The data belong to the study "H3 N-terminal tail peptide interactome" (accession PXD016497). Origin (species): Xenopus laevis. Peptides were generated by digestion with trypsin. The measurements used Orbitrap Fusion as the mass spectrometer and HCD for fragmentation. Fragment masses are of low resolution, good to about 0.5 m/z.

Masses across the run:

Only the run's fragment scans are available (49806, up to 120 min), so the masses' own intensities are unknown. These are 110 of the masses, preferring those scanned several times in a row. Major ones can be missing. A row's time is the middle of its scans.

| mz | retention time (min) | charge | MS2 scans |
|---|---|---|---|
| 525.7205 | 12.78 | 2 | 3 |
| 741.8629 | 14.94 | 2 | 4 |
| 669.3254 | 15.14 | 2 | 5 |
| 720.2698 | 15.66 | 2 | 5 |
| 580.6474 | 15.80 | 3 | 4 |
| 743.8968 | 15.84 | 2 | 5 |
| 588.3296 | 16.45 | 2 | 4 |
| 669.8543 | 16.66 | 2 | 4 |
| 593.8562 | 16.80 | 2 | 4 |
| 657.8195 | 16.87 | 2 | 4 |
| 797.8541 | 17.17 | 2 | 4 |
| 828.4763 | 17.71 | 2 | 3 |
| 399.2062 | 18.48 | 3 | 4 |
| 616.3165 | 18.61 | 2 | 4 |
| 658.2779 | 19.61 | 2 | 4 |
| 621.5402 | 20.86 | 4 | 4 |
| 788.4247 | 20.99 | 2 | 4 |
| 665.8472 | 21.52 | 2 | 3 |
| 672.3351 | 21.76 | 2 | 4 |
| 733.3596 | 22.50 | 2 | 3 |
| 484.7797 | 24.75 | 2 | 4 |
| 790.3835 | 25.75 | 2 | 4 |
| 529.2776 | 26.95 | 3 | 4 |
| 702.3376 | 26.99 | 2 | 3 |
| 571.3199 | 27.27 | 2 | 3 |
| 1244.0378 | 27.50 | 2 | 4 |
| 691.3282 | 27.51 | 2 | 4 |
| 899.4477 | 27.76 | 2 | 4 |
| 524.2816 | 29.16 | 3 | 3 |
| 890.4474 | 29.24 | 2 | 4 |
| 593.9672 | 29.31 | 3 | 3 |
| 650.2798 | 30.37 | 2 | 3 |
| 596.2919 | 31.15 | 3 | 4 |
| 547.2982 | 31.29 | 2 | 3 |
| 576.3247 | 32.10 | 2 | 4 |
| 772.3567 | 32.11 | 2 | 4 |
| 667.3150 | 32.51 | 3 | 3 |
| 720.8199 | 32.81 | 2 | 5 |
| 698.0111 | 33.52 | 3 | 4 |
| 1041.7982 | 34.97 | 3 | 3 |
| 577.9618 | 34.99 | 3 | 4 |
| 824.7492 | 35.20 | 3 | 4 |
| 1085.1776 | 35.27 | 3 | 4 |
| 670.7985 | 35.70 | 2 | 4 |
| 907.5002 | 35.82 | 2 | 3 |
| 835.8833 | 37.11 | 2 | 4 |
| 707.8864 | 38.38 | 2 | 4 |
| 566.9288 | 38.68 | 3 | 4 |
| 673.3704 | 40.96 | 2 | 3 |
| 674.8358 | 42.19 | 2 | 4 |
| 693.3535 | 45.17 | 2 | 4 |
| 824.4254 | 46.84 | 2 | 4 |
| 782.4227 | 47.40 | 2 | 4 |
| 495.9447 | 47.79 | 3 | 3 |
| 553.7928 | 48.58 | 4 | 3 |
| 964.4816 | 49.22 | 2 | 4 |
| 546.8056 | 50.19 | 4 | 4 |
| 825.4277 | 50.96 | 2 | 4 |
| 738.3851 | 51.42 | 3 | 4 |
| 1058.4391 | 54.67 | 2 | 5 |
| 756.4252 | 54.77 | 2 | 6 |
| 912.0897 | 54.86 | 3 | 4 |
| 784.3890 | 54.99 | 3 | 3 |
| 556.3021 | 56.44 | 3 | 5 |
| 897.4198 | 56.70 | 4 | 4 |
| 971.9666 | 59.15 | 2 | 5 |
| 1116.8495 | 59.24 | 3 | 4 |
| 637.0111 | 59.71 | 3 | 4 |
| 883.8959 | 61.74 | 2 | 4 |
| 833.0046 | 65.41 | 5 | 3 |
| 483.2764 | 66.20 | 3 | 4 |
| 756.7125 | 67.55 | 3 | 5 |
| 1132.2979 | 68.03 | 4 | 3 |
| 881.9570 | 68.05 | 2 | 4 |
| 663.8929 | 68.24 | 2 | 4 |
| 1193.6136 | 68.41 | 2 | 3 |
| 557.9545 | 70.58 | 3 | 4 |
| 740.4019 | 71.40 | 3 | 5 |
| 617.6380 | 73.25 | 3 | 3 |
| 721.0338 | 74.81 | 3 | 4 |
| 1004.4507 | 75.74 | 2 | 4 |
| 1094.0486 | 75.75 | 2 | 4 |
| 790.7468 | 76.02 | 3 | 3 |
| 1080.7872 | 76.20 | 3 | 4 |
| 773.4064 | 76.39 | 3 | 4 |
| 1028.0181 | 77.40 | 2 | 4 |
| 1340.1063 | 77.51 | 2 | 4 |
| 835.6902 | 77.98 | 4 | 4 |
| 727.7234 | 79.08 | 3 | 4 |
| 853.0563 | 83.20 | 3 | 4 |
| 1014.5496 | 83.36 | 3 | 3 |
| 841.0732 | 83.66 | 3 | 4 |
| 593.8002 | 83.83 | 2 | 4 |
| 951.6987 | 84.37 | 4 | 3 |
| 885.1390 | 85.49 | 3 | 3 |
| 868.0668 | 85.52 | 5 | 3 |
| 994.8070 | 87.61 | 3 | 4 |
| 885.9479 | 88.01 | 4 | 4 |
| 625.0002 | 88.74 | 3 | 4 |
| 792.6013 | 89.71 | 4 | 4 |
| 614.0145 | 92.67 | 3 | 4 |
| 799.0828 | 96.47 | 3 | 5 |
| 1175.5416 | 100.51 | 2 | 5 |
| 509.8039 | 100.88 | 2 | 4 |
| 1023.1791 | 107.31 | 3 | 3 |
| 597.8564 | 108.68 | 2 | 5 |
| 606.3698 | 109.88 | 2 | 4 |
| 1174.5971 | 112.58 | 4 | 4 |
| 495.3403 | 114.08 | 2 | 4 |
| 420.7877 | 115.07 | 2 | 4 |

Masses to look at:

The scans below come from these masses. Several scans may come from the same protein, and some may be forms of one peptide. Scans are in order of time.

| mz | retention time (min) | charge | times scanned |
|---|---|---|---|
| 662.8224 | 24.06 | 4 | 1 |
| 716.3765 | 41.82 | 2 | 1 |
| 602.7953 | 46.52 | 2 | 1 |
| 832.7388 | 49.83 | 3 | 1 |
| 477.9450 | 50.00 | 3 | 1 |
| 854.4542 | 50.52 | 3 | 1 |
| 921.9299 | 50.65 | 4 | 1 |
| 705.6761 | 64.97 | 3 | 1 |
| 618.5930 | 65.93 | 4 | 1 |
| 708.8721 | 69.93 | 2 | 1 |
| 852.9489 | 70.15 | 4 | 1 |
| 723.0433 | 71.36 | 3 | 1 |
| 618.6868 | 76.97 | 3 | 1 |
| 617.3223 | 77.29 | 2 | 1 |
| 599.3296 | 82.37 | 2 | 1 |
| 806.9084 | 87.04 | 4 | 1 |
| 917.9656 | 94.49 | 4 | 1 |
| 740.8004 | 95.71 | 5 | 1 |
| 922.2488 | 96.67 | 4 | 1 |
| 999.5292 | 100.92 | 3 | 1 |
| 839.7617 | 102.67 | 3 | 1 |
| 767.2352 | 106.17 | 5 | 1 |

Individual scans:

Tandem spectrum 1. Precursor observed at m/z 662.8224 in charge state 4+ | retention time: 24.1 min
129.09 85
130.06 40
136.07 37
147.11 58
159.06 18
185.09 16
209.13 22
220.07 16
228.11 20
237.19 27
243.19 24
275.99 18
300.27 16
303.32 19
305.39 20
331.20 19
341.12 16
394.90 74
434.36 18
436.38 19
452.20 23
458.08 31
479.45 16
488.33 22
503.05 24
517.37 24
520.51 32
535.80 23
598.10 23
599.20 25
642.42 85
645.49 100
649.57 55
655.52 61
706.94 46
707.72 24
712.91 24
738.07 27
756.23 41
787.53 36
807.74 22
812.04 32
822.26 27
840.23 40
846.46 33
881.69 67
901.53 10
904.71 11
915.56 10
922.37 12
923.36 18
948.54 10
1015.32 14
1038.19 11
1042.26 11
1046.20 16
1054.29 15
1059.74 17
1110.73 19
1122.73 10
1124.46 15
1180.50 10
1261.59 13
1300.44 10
Peak identities: 147.11 y1 +K, 517.37 y5, 645.49 y7 +AG, 901.53 y20++, 331.20 b4, 846.46 b10, 881.69 b20++, 129.09 y1-H2O
Assignment: GSEGTAGNDGARGLPGPLGPPGSAGPSGEK picked at isotope +1
Probability: 0.85
Other possibilities: GSEGTAGN[Deamidated]DGARGLPGPLGPPGSAGPSGEK, probability 0.05
The extra dalton could be deamidation or an isotope peak.
Protein: Collagen alpha-1(II) chain (col5a2.L, A0A8J0TVM2)

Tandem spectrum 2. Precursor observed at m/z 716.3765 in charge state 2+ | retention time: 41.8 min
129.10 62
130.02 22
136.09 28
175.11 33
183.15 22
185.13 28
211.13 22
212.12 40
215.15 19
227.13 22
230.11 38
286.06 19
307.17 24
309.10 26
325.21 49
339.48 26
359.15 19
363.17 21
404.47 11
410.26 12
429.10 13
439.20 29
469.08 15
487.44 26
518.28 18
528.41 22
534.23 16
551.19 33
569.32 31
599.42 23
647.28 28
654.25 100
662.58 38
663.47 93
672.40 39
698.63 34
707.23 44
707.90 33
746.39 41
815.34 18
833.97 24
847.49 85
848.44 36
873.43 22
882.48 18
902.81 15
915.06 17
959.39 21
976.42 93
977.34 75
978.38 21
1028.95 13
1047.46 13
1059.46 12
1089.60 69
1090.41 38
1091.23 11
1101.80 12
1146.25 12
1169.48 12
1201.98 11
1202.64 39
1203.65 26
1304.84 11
Peak identities: 175.11 y1 +R, 518.28 y4 +QSQ, 647.28 y5 +E, 746.39 y6 +V, 847.49 y7 +T, 976.42 y8 +E, 1089.60 y9 +I, 1202.64 y10 +I, 230.11 b2 +QT, 286.06 y2-NH3, 212.12 b2-H2O, 325.21 b3-H2O, 439.20 b4-NH3, 707.23 parent-H2O++, 848.44 y7 13C, 1090.41 y9 13C, 1203.65 y10 13C
Assignment: QTIIETVEQSQR
Probability: 0.99
Other possibilities: none in contention
Protein: Exocyst complex component 3 (exoc3.L, A0A8J0VKK4)

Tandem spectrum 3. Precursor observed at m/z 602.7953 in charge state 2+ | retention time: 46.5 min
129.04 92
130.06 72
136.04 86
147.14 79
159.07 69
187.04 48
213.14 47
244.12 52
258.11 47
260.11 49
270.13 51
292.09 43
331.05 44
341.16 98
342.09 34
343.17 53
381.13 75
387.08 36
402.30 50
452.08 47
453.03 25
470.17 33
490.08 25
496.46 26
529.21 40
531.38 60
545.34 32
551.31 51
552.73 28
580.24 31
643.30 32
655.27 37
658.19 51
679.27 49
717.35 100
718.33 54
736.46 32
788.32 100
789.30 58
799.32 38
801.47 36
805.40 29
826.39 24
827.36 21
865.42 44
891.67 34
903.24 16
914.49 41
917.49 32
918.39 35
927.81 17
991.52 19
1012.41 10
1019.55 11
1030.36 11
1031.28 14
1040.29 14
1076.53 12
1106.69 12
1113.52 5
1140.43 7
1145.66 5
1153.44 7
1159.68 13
Peak identities: 147.14 y1 +K, 331.05 y3 +AL, 402.30 y4 +A, 531.38 y5 +E, 717.35 y6 +W, 788.32 y7 +A, 917.49 y8 +E, 187.04 b2 +EG, 129.04 y1-H2O, 270.13 b3-H2O, 1040.29 b10-H2O, 1030.36 a10, 260.11 y2 or a3, 718.33 y6 13C, 789.30 y7 13C
Assignment: EGTEAWEAALK
Probability: 0.99
Other possibilities: none in contention
Protein: Cytoplasmic dynein 1 heavy chain 1 (dync1h1.L, A0A1L8F9X9)

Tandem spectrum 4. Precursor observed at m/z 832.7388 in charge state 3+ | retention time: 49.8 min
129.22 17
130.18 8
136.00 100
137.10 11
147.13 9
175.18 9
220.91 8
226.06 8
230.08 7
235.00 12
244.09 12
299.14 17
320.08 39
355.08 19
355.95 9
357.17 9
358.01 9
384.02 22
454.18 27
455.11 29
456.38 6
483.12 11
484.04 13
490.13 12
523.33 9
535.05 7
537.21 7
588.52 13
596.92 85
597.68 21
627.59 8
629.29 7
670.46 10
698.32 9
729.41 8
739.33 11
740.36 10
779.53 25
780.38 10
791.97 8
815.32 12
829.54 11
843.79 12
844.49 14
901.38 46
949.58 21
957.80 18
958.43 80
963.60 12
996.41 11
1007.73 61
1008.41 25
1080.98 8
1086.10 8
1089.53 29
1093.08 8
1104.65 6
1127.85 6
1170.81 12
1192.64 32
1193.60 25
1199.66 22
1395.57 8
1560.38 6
Peak identities: 147.13 y1 +K, 454.18 y4 +PPL, 484.04 y8++, 1192.64 y10 +PE, 596.92 y10++, 698.32 y12++ +SD, 779.53 y13++ +Y, 843.79 y14++ +E, 901.38 y15++ +N, 958.43 y16++ +N, 1007.73 y17++ +V, 1170.81 y19++ +YY, 320.08 b3 +VGY, 483.12 b4 +Y, 455.11 a4, 136.00 imm(Y), 1193.60 y10 13C
Assignment: VGYYVNNEYSDPELRENPPLK
Probability: 0.98
Other possibilities: none in contention
Protein: Histone chaperone asf1a-B (asf1ab, Q7T0M6)

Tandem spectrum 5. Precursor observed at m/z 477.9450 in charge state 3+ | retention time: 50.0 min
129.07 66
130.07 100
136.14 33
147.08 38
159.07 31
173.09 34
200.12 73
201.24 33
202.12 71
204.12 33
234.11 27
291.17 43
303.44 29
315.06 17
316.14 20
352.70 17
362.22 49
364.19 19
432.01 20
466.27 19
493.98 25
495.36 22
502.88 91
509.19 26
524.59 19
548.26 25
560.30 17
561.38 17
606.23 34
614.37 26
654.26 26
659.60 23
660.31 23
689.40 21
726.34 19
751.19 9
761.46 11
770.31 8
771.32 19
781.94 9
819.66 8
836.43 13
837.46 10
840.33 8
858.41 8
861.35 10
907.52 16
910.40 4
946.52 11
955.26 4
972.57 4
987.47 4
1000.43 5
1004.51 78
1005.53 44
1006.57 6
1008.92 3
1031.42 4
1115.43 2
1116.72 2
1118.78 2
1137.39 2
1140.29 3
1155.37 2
Peak identities: 147.08 y1 +K, 234.11 y2 +S, 561.38 y5 +DVI, 689.40 y6 +K, 836.43 y7 +F, 907.52 y8 +A, 303.44 y8+++, 1004.51 y9 +P, 502.88 y9++, 660.31 y12++ +SNL, 315.06 b3 +LSN, 129.07 y1-H2O, 987.47 y9-NH3, 173.09 a2, 493.98 b9++ or y9-H2O++, 1005.53 y9 13C
Assignment: LSNLPAFKDVISK
Probability: 0.99
Other possibilities: none in contention
Protein: Cytoplasmic dynein 1 heavy chain 1 (dync1h1.L, A0A1L8F9X9)

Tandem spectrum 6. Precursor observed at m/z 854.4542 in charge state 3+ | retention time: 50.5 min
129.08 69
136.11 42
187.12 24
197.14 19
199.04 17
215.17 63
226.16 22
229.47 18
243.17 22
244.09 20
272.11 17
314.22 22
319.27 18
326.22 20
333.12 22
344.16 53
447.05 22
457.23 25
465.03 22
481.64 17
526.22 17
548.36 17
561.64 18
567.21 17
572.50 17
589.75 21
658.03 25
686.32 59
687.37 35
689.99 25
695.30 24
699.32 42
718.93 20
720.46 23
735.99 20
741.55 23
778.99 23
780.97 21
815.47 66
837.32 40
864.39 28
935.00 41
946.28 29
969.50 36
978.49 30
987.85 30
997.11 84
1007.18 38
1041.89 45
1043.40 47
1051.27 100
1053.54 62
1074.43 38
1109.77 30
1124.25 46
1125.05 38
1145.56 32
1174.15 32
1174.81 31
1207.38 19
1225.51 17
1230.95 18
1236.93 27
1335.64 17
Peak identities: 686.32 y6, 815.47 y7 +E, 465.03 y8++ +L, 1043.40 y9 +D, 699.32 y13++, 864.39 y16++ +KDS, 946.28 y17++ +Y, 1053.54 y19++ +LT, 1109.77 y20++ +L, 1174.15 y21++ +E, 215.17 b2 +LT, 344.16 b3 +E, 457.23 b4 +L, 481.64 b8++, 129.08 y1-H2O, 197.14 b2-H2O, 326.22 b3-H2O, 187.12 a2, 136.11 imm(Y), 687.37 y6 13C
Assignment: LTELLTYKDSPGVTDLEASRPQK
Probability: 0.98
Other possibilities: none in contention
Protein: Multifunctional protein CAD (cad.L, A0A8J1KQN7)

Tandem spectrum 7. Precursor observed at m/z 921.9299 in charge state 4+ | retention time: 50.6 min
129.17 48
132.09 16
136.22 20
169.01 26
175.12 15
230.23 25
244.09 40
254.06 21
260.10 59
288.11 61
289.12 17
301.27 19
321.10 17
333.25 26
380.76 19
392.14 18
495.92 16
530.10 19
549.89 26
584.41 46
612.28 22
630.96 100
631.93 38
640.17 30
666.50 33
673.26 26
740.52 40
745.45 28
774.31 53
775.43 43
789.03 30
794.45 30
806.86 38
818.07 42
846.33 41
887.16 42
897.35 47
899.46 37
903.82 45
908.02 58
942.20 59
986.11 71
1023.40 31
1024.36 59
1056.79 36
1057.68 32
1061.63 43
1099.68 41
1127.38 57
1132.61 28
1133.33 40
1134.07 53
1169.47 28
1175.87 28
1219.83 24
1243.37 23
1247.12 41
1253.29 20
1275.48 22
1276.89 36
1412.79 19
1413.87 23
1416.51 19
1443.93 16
Peak identities: 244.09 y2 +PK, 584.41 y6, 666.50 y13++, 897.35 y17++, 1276.89 y24++, 1412.79 y27++ +GQS, 942.20 y27+++, 986.11 y28+++ +M, 1056.79 y30+++ +VL, 288.11 b2 +TW, 1132.61 b10, 260.10 a2
Assignment: TWTQVLMGQSDDKADVDMDTDAPQVSHKPGGEPK picked at isotope +1
Probability: 0.90
Other possibilities: none in contention
Protein: Cytoplasmic dynein 1 heavy chain 1 (dync1h1.L, A0A1L8F9X9)

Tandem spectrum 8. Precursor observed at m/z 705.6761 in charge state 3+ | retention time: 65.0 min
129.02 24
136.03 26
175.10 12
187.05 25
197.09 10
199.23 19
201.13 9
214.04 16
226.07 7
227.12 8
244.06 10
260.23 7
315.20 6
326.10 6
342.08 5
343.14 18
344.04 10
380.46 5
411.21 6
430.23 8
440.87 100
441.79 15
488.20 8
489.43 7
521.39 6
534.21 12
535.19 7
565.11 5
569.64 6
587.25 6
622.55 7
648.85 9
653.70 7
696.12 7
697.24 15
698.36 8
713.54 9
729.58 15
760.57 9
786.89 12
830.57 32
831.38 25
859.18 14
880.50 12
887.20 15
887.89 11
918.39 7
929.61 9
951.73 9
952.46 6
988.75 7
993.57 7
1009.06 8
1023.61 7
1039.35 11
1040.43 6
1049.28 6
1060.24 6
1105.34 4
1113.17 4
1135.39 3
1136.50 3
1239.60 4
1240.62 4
Peak identities: 175.10 y1 +R, 880.50 y7, 440.87 y7++, 648.85 y11++, 713.54 y12++ +E, 786.89 y13++ +F, 830.57 y14++ +S, 887.20 y15++ +I, 951.73 y16++ +E, 214.04 b2 +VN, 343.14 b3 +E, 918.39 b8, 197.09 b2-NH3, 326.10 b3-NH3, 315.20 a3, 136.03 imm(Y)
Assignment: VNEISFEVDSDPRAAYFR
Probability: 0.99
Other possibilities: none in contention
Protein: Multifunctional protein CAD (cad.L, A0A8J1KQN7)

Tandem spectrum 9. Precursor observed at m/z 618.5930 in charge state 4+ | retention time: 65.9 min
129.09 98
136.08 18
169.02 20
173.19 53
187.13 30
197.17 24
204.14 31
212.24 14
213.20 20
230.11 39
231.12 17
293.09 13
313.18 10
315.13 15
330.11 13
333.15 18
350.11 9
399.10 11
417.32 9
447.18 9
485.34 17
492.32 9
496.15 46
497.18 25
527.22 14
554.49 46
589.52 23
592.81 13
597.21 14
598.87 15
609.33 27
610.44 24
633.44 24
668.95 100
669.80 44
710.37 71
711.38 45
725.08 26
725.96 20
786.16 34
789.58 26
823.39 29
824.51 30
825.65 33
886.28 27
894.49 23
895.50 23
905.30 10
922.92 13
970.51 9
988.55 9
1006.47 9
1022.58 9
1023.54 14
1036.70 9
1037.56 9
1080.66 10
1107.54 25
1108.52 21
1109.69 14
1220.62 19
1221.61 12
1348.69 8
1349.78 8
Peak identities: 204.14 y2 +GK, 333.15 y3 +E, 496.15 y4 +Y, 609.33 y5 +I, 710.37 y6 +T, 823.39 y7 +L, 894.49 y8 +A, 1022.58 y9 +Q, 1023.54 y19++, 230.11 b2 +TK, 554.49 b6, 633.44 b12++, 668.95 b13++ +A, 789.58 b15++ +LQ, 129.09 y1-H2O, 187.13 y2-NH3, 315.13 y3-H2O, 136.08 imm(Y)
Assignment: TKPVAGSLRPEEALQALTIYEGK
Probability: 0.99
Other possibilities: none in contention
Protein: Cytoplasmic dynein 1 heavy chain 1 (dync1h1.L, A0A1L8F9X9)

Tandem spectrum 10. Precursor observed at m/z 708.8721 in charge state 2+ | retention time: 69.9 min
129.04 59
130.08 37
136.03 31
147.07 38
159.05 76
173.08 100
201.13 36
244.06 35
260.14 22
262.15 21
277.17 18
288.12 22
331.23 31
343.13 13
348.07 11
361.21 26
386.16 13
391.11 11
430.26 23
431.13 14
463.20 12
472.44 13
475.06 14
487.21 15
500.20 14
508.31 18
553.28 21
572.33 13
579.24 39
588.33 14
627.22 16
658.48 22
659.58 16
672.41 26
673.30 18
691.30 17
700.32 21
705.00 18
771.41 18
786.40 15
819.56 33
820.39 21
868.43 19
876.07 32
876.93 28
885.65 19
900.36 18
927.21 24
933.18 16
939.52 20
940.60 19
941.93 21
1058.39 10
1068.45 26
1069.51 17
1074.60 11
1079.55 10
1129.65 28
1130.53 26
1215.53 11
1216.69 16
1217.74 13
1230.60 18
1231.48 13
Peak identities: 147.07 y1 +K, 331.23 y3 +AL, 430.26 y4 +V, 658.48 y6 +DI, 771.41 y7 +I, 885.65 y8 +N, 1129.65 y10 +DE, 1230.60 y11 +T, 288.12 b2 +WT, 129.04 y1-H2O, 1068.45 b9-H2O, 260.14 a2 or y2, 386.16 y7++ or b3-NH3, 1231.48 y11 13C
Assignment: WTDENIDIVALK
Probability: 0.99
Other possibilities: none in contention
Protein: a variant or close relative of Cytoplasmic dynein 1 heavy chain 1 (dync1h1.L, A0A1L8F9X9)

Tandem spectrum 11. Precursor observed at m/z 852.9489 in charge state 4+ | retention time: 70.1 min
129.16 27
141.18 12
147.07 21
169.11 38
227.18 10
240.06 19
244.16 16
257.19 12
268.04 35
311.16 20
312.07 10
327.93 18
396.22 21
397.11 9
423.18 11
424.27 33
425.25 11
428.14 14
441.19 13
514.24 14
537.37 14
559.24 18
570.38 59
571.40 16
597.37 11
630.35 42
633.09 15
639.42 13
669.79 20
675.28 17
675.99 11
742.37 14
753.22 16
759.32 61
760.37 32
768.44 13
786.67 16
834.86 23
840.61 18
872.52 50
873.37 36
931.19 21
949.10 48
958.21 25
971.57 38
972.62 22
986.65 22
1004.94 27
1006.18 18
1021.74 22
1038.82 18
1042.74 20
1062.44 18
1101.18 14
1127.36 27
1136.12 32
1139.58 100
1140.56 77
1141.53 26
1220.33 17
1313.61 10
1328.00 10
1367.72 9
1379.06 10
Peak identities: 147.07 y1 +K, 559.24 y5, 630.35 y6 +A, 759.32 y7 +E, 872.52 y8 +I, 971.57 y9 +V, 1139.58 y11 +PA, 570.38 y11++, 1367.72 y13 +VE, 257.19 b2 +QQ, 441.19 b4 +AI, 1313.61 b12, 1021.74 b18++, 742.37 y7-NH3, 240.06 b2-NH3, 311.16 b3-NH3, 423.18 b4-H2O, 537.37 b5-NH3, 597.37 a6, 129.16 y1-H2O or b2++, 834.86 b15-NH3++ or b15-H2O++, 760.37 y7 13C, 873.37 y8 13C, 972.62 y9 13C, 1140.56 y11 13C
Assignment: QQAIIADKQMSVKEDLDQVEPAVIEAQNAVK
Probability: 0.90
Other possibilities: none in contention
Protein: Cytoplasmic dynein 1 heavy chain 1 (dync1h1.L, A0A1L8F9X9)

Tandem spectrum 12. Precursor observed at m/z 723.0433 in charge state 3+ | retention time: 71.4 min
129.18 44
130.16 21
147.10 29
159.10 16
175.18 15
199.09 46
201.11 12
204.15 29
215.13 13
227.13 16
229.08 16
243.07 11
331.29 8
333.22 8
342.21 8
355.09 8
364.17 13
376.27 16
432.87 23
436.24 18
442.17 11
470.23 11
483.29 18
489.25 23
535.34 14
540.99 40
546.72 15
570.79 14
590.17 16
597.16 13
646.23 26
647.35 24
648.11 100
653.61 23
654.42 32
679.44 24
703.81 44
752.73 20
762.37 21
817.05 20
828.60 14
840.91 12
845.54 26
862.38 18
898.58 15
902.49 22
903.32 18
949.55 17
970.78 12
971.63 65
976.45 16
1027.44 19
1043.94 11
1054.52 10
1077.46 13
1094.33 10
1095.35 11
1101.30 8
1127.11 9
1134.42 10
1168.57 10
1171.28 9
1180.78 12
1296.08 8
Peak identities: 147.10 y1 +K, 204.15 y2 +G, 333.22 y3 +E, 436.24 y4 +C, 535.34 y5 +V, 762.37 y7 +VQ, 976.45 y9 +DV, 1077.46 y10 +T, 902.49 y16++, 648.11 y17+++ +H, 1027.44 y18++ +L, 227.13 b2 +LL, 364.17 b3 +H, 862.38 b7, 703.81 b12++, 817.05 b14++ +VQ, 129.18 y1-H2O, 646.23 y6-NH3, 199.09 a2, 949.55 a8, 653.61 y12++ or b11++
Assignment: LLHDVRQDLTDVVQVCEGK
Probability: 0.99
Other possibilities: none in contention
Protein: Cytoplasmic dynein 1 heavy chain 1 (dync1h1.L, A0A1L8F9X9)

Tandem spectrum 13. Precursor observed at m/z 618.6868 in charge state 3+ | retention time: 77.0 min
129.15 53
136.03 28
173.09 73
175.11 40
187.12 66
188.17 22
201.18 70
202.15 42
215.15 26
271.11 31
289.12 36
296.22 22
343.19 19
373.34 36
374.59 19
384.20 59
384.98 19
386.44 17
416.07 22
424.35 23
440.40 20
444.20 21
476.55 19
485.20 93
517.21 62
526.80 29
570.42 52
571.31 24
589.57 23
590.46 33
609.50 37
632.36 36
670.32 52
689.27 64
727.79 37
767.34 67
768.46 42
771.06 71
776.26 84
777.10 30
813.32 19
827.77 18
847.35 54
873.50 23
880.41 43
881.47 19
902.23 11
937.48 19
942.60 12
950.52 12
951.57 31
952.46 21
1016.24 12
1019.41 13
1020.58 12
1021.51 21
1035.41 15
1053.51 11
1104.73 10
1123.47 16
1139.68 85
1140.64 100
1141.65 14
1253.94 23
Peak identities: 175.11 y1 +R, 416.07 y3 +QL, 517.21 y4 +T, 767.34 y6 +HI, 880.41 y7 +L, 951.57 y8 +A, 476.55 y8++, 526.80 y9++ +T, 1139.68 y10 +S, 570.42 y10++, 670.32 y12++ +SI, 727.79 y13++ +N, 771.06 y14++ +S, 827.77 y15++ +L, 201.18 b2 +LS, 296.22 b3-H2O, 173.09 a2, 768.46 y6 13C, 881.47 y7 13C, 952.46 y8 13C
Assignment: LSLSNSISTALHITQLR
Probability: 0.99
Other possibilities: none in contention
Protein: Cytoplasmic dynein 1 heavy chain 1 (dync1h1.L, A0A1L8F9X9)

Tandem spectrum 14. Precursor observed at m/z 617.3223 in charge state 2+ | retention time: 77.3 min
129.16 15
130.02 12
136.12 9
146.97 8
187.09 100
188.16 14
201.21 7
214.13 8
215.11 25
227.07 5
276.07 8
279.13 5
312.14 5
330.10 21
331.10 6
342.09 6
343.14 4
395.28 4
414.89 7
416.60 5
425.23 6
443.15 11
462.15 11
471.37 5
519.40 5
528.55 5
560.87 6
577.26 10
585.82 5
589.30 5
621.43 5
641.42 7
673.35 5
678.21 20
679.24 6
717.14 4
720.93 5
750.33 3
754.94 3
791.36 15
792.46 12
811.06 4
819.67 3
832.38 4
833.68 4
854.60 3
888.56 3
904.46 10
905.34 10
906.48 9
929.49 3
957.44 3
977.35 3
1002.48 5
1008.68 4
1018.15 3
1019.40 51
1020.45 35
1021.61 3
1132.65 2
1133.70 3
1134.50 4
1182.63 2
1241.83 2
Peak identities: 146.97 y1 +K, 276.07 y2 +E, 462.15 y3 +W, 577.26 y4 +D, 678.21 y5 +T, 791.36 y6 +L, 904.46 y7 +L, 1019.40 y8 +D, 1132.65 y9 +I, 215.11 b2 +TI, 330.10 b3 +D, 443.15 b4 +L, 129.16 y1-H2O, 1002.48 y8-NH3, 312.14 b3-H2O, 425.23 b4-H2O, 187.09 a2, 679.24 y5 13C, 1020.45 y8 13C
Assignment: TIDLLTDWEK
Probability: 0.99
Other possibilities: none in contention
Protein: Cytoplasmic dynein 1 heavy chain 1 (dync1h1.L, A0A1L8F9X9)

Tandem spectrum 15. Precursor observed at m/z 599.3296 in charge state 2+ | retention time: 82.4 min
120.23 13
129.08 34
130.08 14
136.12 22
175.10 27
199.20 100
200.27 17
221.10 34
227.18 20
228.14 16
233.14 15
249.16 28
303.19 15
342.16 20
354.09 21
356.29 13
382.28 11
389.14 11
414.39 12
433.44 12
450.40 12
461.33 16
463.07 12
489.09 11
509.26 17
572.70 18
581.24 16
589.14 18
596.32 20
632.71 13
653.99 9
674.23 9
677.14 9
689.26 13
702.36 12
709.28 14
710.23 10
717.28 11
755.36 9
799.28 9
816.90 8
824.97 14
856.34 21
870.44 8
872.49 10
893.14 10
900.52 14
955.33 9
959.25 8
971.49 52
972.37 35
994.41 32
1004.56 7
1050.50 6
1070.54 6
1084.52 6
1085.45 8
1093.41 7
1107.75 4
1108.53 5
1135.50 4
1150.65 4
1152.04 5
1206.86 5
Peak identities: 509.26 y4, 596.32 y5 +S, 709.28 y6 +L, 856.34 y7 +F, 971.49 y8 +D, 1084.52 y9 +I, 227.18 b2 +LI, 342.16 b3 +D, 689.26 b6 +FLS, 129.08 y1-H2O, 199.20 a2, 461.33 a4, 120.23 imm(F), 972.37 y8 13C
Assignment: LIDFLSSFQK
Probability: 0.99
Other possibilities: none in contention
Protein: calcium-binding protein 39-like (cab39l.S, A0A1L8HAA3)

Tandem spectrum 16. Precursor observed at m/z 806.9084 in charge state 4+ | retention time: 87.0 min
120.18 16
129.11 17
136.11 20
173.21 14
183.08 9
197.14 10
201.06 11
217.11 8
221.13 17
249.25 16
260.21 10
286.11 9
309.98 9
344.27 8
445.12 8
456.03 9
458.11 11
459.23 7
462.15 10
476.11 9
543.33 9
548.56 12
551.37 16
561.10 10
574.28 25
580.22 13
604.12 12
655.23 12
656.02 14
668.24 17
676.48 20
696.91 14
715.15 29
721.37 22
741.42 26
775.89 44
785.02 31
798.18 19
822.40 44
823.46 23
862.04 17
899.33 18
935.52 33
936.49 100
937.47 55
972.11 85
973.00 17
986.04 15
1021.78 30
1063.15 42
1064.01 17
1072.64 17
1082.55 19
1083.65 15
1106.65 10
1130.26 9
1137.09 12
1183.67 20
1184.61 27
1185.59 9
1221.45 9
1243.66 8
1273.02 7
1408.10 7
Peak identities: 260.21 y2 +LK, 574.28 y5 +VQS, 721.37 y6 +F, 822.40 y7 +T, 935.52 y8 +I, 1082.55 y9 +F, 1183.67 y10 +T, 655.23 b11++, 741.42 b13++ +TA, 785.02 b14++ +S, 936.49 b17++ +TSD, 972.11 b18++ +A, 129.11 y1-H2O, 775.89 b14-H2O++, 1063.15 b20-H2O++, 1243.66 b23-H2O++, 344.27 a3, 823.46 y7 13C, 1083.65 y9 13C
Assignment: SRQELEQHSVDTASTSDAVTFITFVQSLK
Probability: 0.90
Other possibilities: none in contention
Protein: a variant or close relative of Cytoplasmic dynein 1 heavy chain 1 (dync1h1.L, A0A1L8F9X9)

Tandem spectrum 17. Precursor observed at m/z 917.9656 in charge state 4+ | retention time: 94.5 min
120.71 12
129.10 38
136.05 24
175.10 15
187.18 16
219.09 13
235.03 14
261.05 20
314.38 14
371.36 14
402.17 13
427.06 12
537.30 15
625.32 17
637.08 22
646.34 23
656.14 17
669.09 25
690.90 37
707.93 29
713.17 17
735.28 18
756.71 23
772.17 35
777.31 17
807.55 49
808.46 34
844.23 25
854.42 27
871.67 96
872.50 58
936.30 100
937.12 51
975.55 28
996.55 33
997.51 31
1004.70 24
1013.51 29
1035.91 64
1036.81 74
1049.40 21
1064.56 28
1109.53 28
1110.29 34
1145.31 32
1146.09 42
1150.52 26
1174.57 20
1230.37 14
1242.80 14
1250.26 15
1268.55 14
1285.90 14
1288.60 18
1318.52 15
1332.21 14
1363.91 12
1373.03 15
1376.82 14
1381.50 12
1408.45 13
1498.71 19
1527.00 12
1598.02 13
Peak identities: 175.10 y1 +R, 402.17 y7++, 637.08 y11++, 707.93 y13++ +AA, 772.17 y14++ +Q, 807.55 y15++ +A, 871.67 y16++ +Q, 936.30 y17++ +E, 1035.91 y19++ +SL, 1109.53 y20++ +F, 1145.31 y21++ +A, 1288.60 y24++ +SEA, 1373.03 y26++ +AP, 261.05 b2 +ME, 996.55 b9, 690.90 b13++, 1363.91 y26-H2O++, 136.05 imm(Y)
Assignment: MEEIGEHVAPSEAAFSLEQAQAAAERLGYPVLVR
Probability: 0.99
Other possibilities: none in contention
Protein: Multifunctional protein CAD (cad.L, A0A8J1KQN7)

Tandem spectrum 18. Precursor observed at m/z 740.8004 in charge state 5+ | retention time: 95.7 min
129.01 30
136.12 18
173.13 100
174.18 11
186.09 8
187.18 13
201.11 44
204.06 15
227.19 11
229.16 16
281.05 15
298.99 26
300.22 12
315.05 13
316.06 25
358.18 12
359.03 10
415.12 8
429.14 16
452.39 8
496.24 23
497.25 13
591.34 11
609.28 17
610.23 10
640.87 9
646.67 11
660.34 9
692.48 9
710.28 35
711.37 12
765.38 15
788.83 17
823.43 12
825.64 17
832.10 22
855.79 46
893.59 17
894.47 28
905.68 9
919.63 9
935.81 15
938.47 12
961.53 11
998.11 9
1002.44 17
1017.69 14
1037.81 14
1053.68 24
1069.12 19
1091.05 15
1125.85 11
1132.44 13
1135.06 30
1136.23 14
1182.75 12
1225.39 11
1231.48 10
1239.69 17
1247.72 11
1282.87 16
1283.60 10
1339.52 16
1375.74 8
Peak identities: 204.06 y2 +GK, 496.24 y4 +YE, 609.28 y5 +I, 710.28 y6 +T, 823.43 y7 +L, 894.47 y8 +A, 1135.06 y21++, 1091.05 y29+++, 201.11 b2 +SI, 316.06 b3 +D, 429.14 b4 +L, 1182.75 b21++, 1282.87 b23++ +EA, 855.79 b23+++, 1339.52 b24++ +L, 186.09 y2-H2O, 173.13 a2, 136.12 imm(Y), 711.37 y6 13C
Assignment: SIDLLTDWEKTKPVAGNLRPEEALQALTIYEGK picked at isotope +1
Probability: 0.98
Other possibilities: none in contention
Protein: a variant or close relative of Cytoplasmic dynein 1 heavy chain 1 (dync1h1.L, A0A1L8F9X9)

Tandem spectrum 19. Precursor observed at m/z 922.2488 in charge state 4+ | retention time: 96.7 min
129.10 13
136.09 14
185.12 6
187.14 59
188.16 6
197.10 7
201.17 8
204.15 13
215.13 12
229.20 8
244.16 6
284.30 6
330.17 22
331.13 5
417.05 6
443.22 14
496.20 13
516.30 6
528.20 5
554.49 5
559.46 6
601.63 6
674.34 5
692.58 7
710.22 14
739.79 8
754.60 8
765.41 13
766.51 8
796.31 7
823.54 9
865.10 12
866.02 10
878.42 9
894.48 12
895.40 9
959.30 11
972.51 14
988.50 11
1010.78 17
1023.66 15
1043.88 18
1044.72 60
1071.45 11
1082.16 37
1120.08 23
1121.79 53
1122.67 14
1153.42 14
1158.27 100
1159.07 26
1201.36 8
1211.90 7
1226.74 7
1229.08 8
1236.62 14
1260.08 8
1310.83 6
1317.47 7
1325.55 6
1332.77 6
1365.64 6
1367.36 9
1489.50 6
Relative to scan 9, this peptide measures about 1214.62 Da heavier. Shared peaks include scan 9's y2, y4, y6, y7, y8 and y19++.
Peak identities: 204.15 y2 +GK, 496.20 y4 +YE, 710.22 y6 +TI, 823.54 y7 +L, 894.48 y8 +A, 959.30 y17++, 988.50 y18++ +G, 1023.66 y19++ +A, 1121.79 y21++ +PV, 1236.62 y23++ +TK, 972.51 y26+++ +WEK, 1010.78 y27+++ +D, 1082.16 y29+++ +LT, 1158.27 y31+++ +DL, 215.13 b2 +TI, 330.17 b3 +D, 443.22 b4 +L, 1332.77 b24++, 129.10 y1-H2O, 197.10 b2-H2O, 187.14 a2, 136.09 imm(Y)
Assignment: TIDLLTDWEKTKPVAGSLRPEEALQALTIYEGK
Probability: 0.99
Other possibilities: none in contention
Protein: Cytoplasmic dynein 1 heavy chain 1 (dync1h1.L, A0A1L8F9X9)

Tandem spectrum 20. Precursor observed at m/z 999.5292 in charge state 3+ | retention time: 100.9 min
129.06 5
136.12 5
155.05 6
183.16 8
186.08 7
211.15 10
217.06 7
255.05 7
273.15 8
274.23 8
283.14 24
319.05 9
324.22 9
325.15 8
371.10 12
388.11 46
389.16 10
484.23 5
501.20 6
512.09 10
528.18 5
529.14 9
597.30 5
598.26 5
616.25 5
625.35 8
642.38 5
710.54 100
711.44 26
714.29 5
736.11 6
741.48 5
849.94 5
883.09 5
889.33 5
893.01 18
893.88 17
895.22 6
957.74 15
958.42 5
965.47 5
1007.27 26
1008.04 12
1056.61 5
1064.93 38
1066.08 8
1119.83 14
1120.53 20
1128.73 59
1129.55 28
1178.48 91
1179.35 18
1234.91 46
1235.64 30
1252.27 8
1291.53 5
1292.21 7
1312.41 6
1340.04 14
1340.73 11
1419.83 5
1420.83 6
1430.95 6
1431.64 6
Peak identities: 274.23 y2 +VR, 1419.83 y12, 893.01 y15++ +SYD, 957.74 y16++ +E, 1007.27 y17++ +V, 1064.93 y18++ +D, 1128.73 y19++ +Q, 1178.48 y20++ +V, 1234.91 y21++ +L, 1291.53 y22++ +L, 1340.04 y23++ +P, 319.05 b3 +FGN, 529.14 b5 +PL, 642.38 b6 +L, 741.48 b7 +V, 1056.61 b19++, 965.47 y8-NH3, 1119.83 y19-H2O++, 625.35 b6-NH3, 388.11 a4, 710.54 y12++ or y18+++, 136.12 imm(Y)
Assignment: FGNPLLVQDVESYDPILNPVLNREVR
Probability: 0.90
Other possibilities: none in contention
Protein: Cytoplasmic dynein 1 heavy chain 1 (dync1h1.L, A0A1L8F9X9)

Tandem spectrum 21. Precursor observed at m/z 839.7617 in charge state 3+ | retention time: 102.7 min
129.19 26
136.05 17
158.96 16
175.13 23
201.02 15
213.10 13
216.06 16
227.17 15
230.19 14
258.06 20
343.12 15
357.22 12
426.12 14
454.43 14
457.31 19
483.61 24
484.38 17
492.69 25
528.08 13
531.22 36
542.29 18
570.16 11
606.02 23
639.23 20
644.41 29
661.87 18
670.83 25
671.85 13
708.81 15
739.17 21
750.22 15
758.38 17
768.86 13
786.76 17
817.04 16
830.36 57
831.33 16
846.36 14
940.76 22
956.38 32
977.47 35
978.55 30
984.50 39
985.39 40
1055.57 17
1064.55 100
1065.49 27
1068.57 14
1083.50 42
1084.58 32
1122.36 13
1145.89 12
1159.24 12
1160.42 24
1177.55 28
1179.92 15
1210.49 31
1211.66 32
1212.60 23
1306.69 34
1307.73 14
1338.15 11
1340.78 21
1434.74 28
Peak identities: 175.13 y1 +R, 531.22 y4 +NLE, 644.41 y5 +L, 830.36 y6 +W, 977.47 y7 +F, 1064.55 y8 +S, 1177.55 y9 +I, 1306.69 y10 +E, 1434.74 y11 +Q, 457.31 b9++, 984.50 b10 +A, 492.69 b10++, 1083.50 b11 +V, 542.29 b11++, 1211.66 b12 +Q, 1340.78 b13 +E, 670.83 b13++, 661.87 b13-H2O++, 357.22 a3, 158.96 imm(W), 831.33 y6 13C, 1065.49 y8 13C, 1084.58 b11 13C, 1212.60 b12 13C, 1307.73 y10 13C
Assignment: LDRDPASGTAVQEISFWLNLER
Probability: 0.99
Other possibilities: none in contention
Protein: a variant or close relative of Cytoplasmic dynein 1 heavy chain 1 (dync1h1.L, A0A1L8F9X9)

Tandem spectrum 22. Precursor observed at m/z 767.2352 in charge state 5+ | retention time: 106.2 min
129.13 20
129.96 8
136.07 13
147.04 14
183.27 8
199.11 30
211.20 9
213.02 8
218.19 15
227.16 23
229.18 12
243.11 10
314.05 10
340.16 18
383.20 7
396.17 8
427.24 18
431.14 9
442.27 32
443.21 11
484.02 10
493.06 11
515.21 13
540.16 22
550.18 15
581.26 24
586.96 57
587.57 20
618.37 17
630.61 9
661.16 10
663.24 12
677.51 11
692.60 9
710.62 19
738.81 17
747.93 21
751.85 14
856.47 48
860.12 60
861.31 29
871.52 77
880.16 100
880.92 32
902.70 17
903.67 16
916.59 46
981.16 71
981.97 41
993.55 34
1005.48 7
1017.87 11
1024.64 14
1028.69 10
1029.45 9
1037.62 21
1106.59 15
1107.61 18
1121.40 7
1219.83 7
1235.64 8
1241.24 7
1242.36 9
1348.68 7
Peak identities: 147.04 y1 +K, 218.19 y2 +A, 431.14 y4 +NV, 856.47 y8, 993.55 y9 +H, 1106.59 y10 +I, 1219.83 y11 +L, 710.62 y13++ +SL, 880.16 y16++ +PEI, 442.27 b4, 550.18 b10++, 1235.64 b11 +H, 618.37 b11++, 1348.68 b12 +L, 860.12 b15++ +QQN, 916.59 b16++ +I, 981.16 b17++ +E, 1037.62 b18++ +I, 129.13 y1-H2O, 515.21 y5-NH3, 1028.69 b18-H2O++, 443.21 b4 13C
Assignment: KIAELEMGLLHLQQNIEIPEISLLIHPNITNVAK
Probability: 0.99
Other possibilities: none in contention
Protein: Cytoplasmic dynein 1 heavy chain 1 (dync1h1.L, A0A1L8F9X9)

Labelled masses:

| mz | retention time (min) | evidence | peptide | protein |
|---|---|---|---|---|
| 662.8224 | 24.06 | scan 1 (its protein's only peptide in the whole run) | GSEGTAGNDGARGLPGPLGPPGSAGPSGEK picked at isotope +1 | col5a2.L (rests on one peptide) |
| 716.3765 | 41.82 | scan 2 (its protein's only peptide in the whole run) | QTIIETVEQSQR | exoc3.L (rests on one peptide) |
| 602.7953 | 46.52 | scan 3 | EGTEAWEAALK | dync1h1.L |
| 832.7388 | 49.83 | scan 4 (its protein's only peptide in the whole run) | VGYYVNNEYSDPELRENPPLK | asf1ab (rests on one peptide) |
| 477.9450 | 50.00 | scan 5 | LSNLPAFKDVISK | dync1h1.L |
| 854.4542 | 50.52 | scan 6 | LTELLTYKDSPGVTDLEASRPQK | cad.L |
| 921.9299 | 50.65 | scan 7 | TWTQVLMGQSDDKADVDMDTDAPQVSHKPGGEPK picked at isotope +1 | dync1h1.L |
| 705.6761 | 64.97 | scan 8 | VNEISFEVDSDPRAAYFR | cad.L |
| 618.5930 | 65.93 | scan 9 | TKPVAGSLRPEEALQALTIYEGK | dync1h1.L |
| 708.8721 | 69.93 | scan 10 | WTDENIDIVALK | a variant or close relative of dync1h1.L |
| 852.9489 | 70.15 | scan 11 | QQAIIADKQMSVKEDLDQVEPAVIEAQNAVK | dync1h1.L |
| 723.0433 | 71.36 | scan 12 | LLHDVRQDLTDVVQVCEGK | dync1h1.L |
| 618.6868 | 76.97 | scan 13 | LSLSNSISTALHITQLR | dync1h1.L |
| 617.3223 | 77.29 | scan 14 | TIDLLTDWEK | dync1h1.L |
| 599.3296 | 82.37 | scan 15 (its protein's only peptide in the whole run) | LIDFLSSFQK | cab39l.S (rests on one peptide) |
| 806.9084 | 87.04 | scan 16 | SRQELEQHSVDTASTSDAVTFITFVQSLK | a variant or close relative of dync1h1.L |
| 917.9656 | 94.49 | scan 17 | MEEIGEHVAPSEAAFSLEQAQAAAERLGYPVLVR | cad.L |
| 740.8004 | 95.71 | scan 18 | SIDLLTDWEKTKPVAGNLRPEEALQALTIYEGK picked at isotope +1 | a variant or close relative of dync1h1.L |
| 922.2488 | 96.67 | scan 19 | TIDLLTDWEKTKPVAGSLRPEEALQALTIYEGK | dync1h1.L |
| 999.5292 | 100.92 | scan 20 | FGNPLLVQDVESYDPILNPVLNREVR | dync1h1.L |
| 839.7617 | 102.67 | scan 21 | LDRDPASGTAVQEISFWLNLER | a variant or close relative of dync1h1.L |
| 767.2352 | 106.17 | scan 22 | KIAELEMGLLHLQQNIEIPEISLLIHPNITNVAK | dync1h1.L |

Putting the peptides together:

- Scans 3, 5, 7, 9, 10, 11, 12, 13, 14, 16, 18, 19, 20, 21 and 22: 15 peptides of Cytoplasmic dynein 1 heavy chain 1 (dync1h1.L, A0A1L8F9X9) or of its close relatives.
- Scans 6, 8 and 17: 3 peptides of Multifunctional protein CAD (cad.L, A0A8J1KQN7). These scans cover residues 377-399, 526-559 and 2211-2228 of its 2248 residues.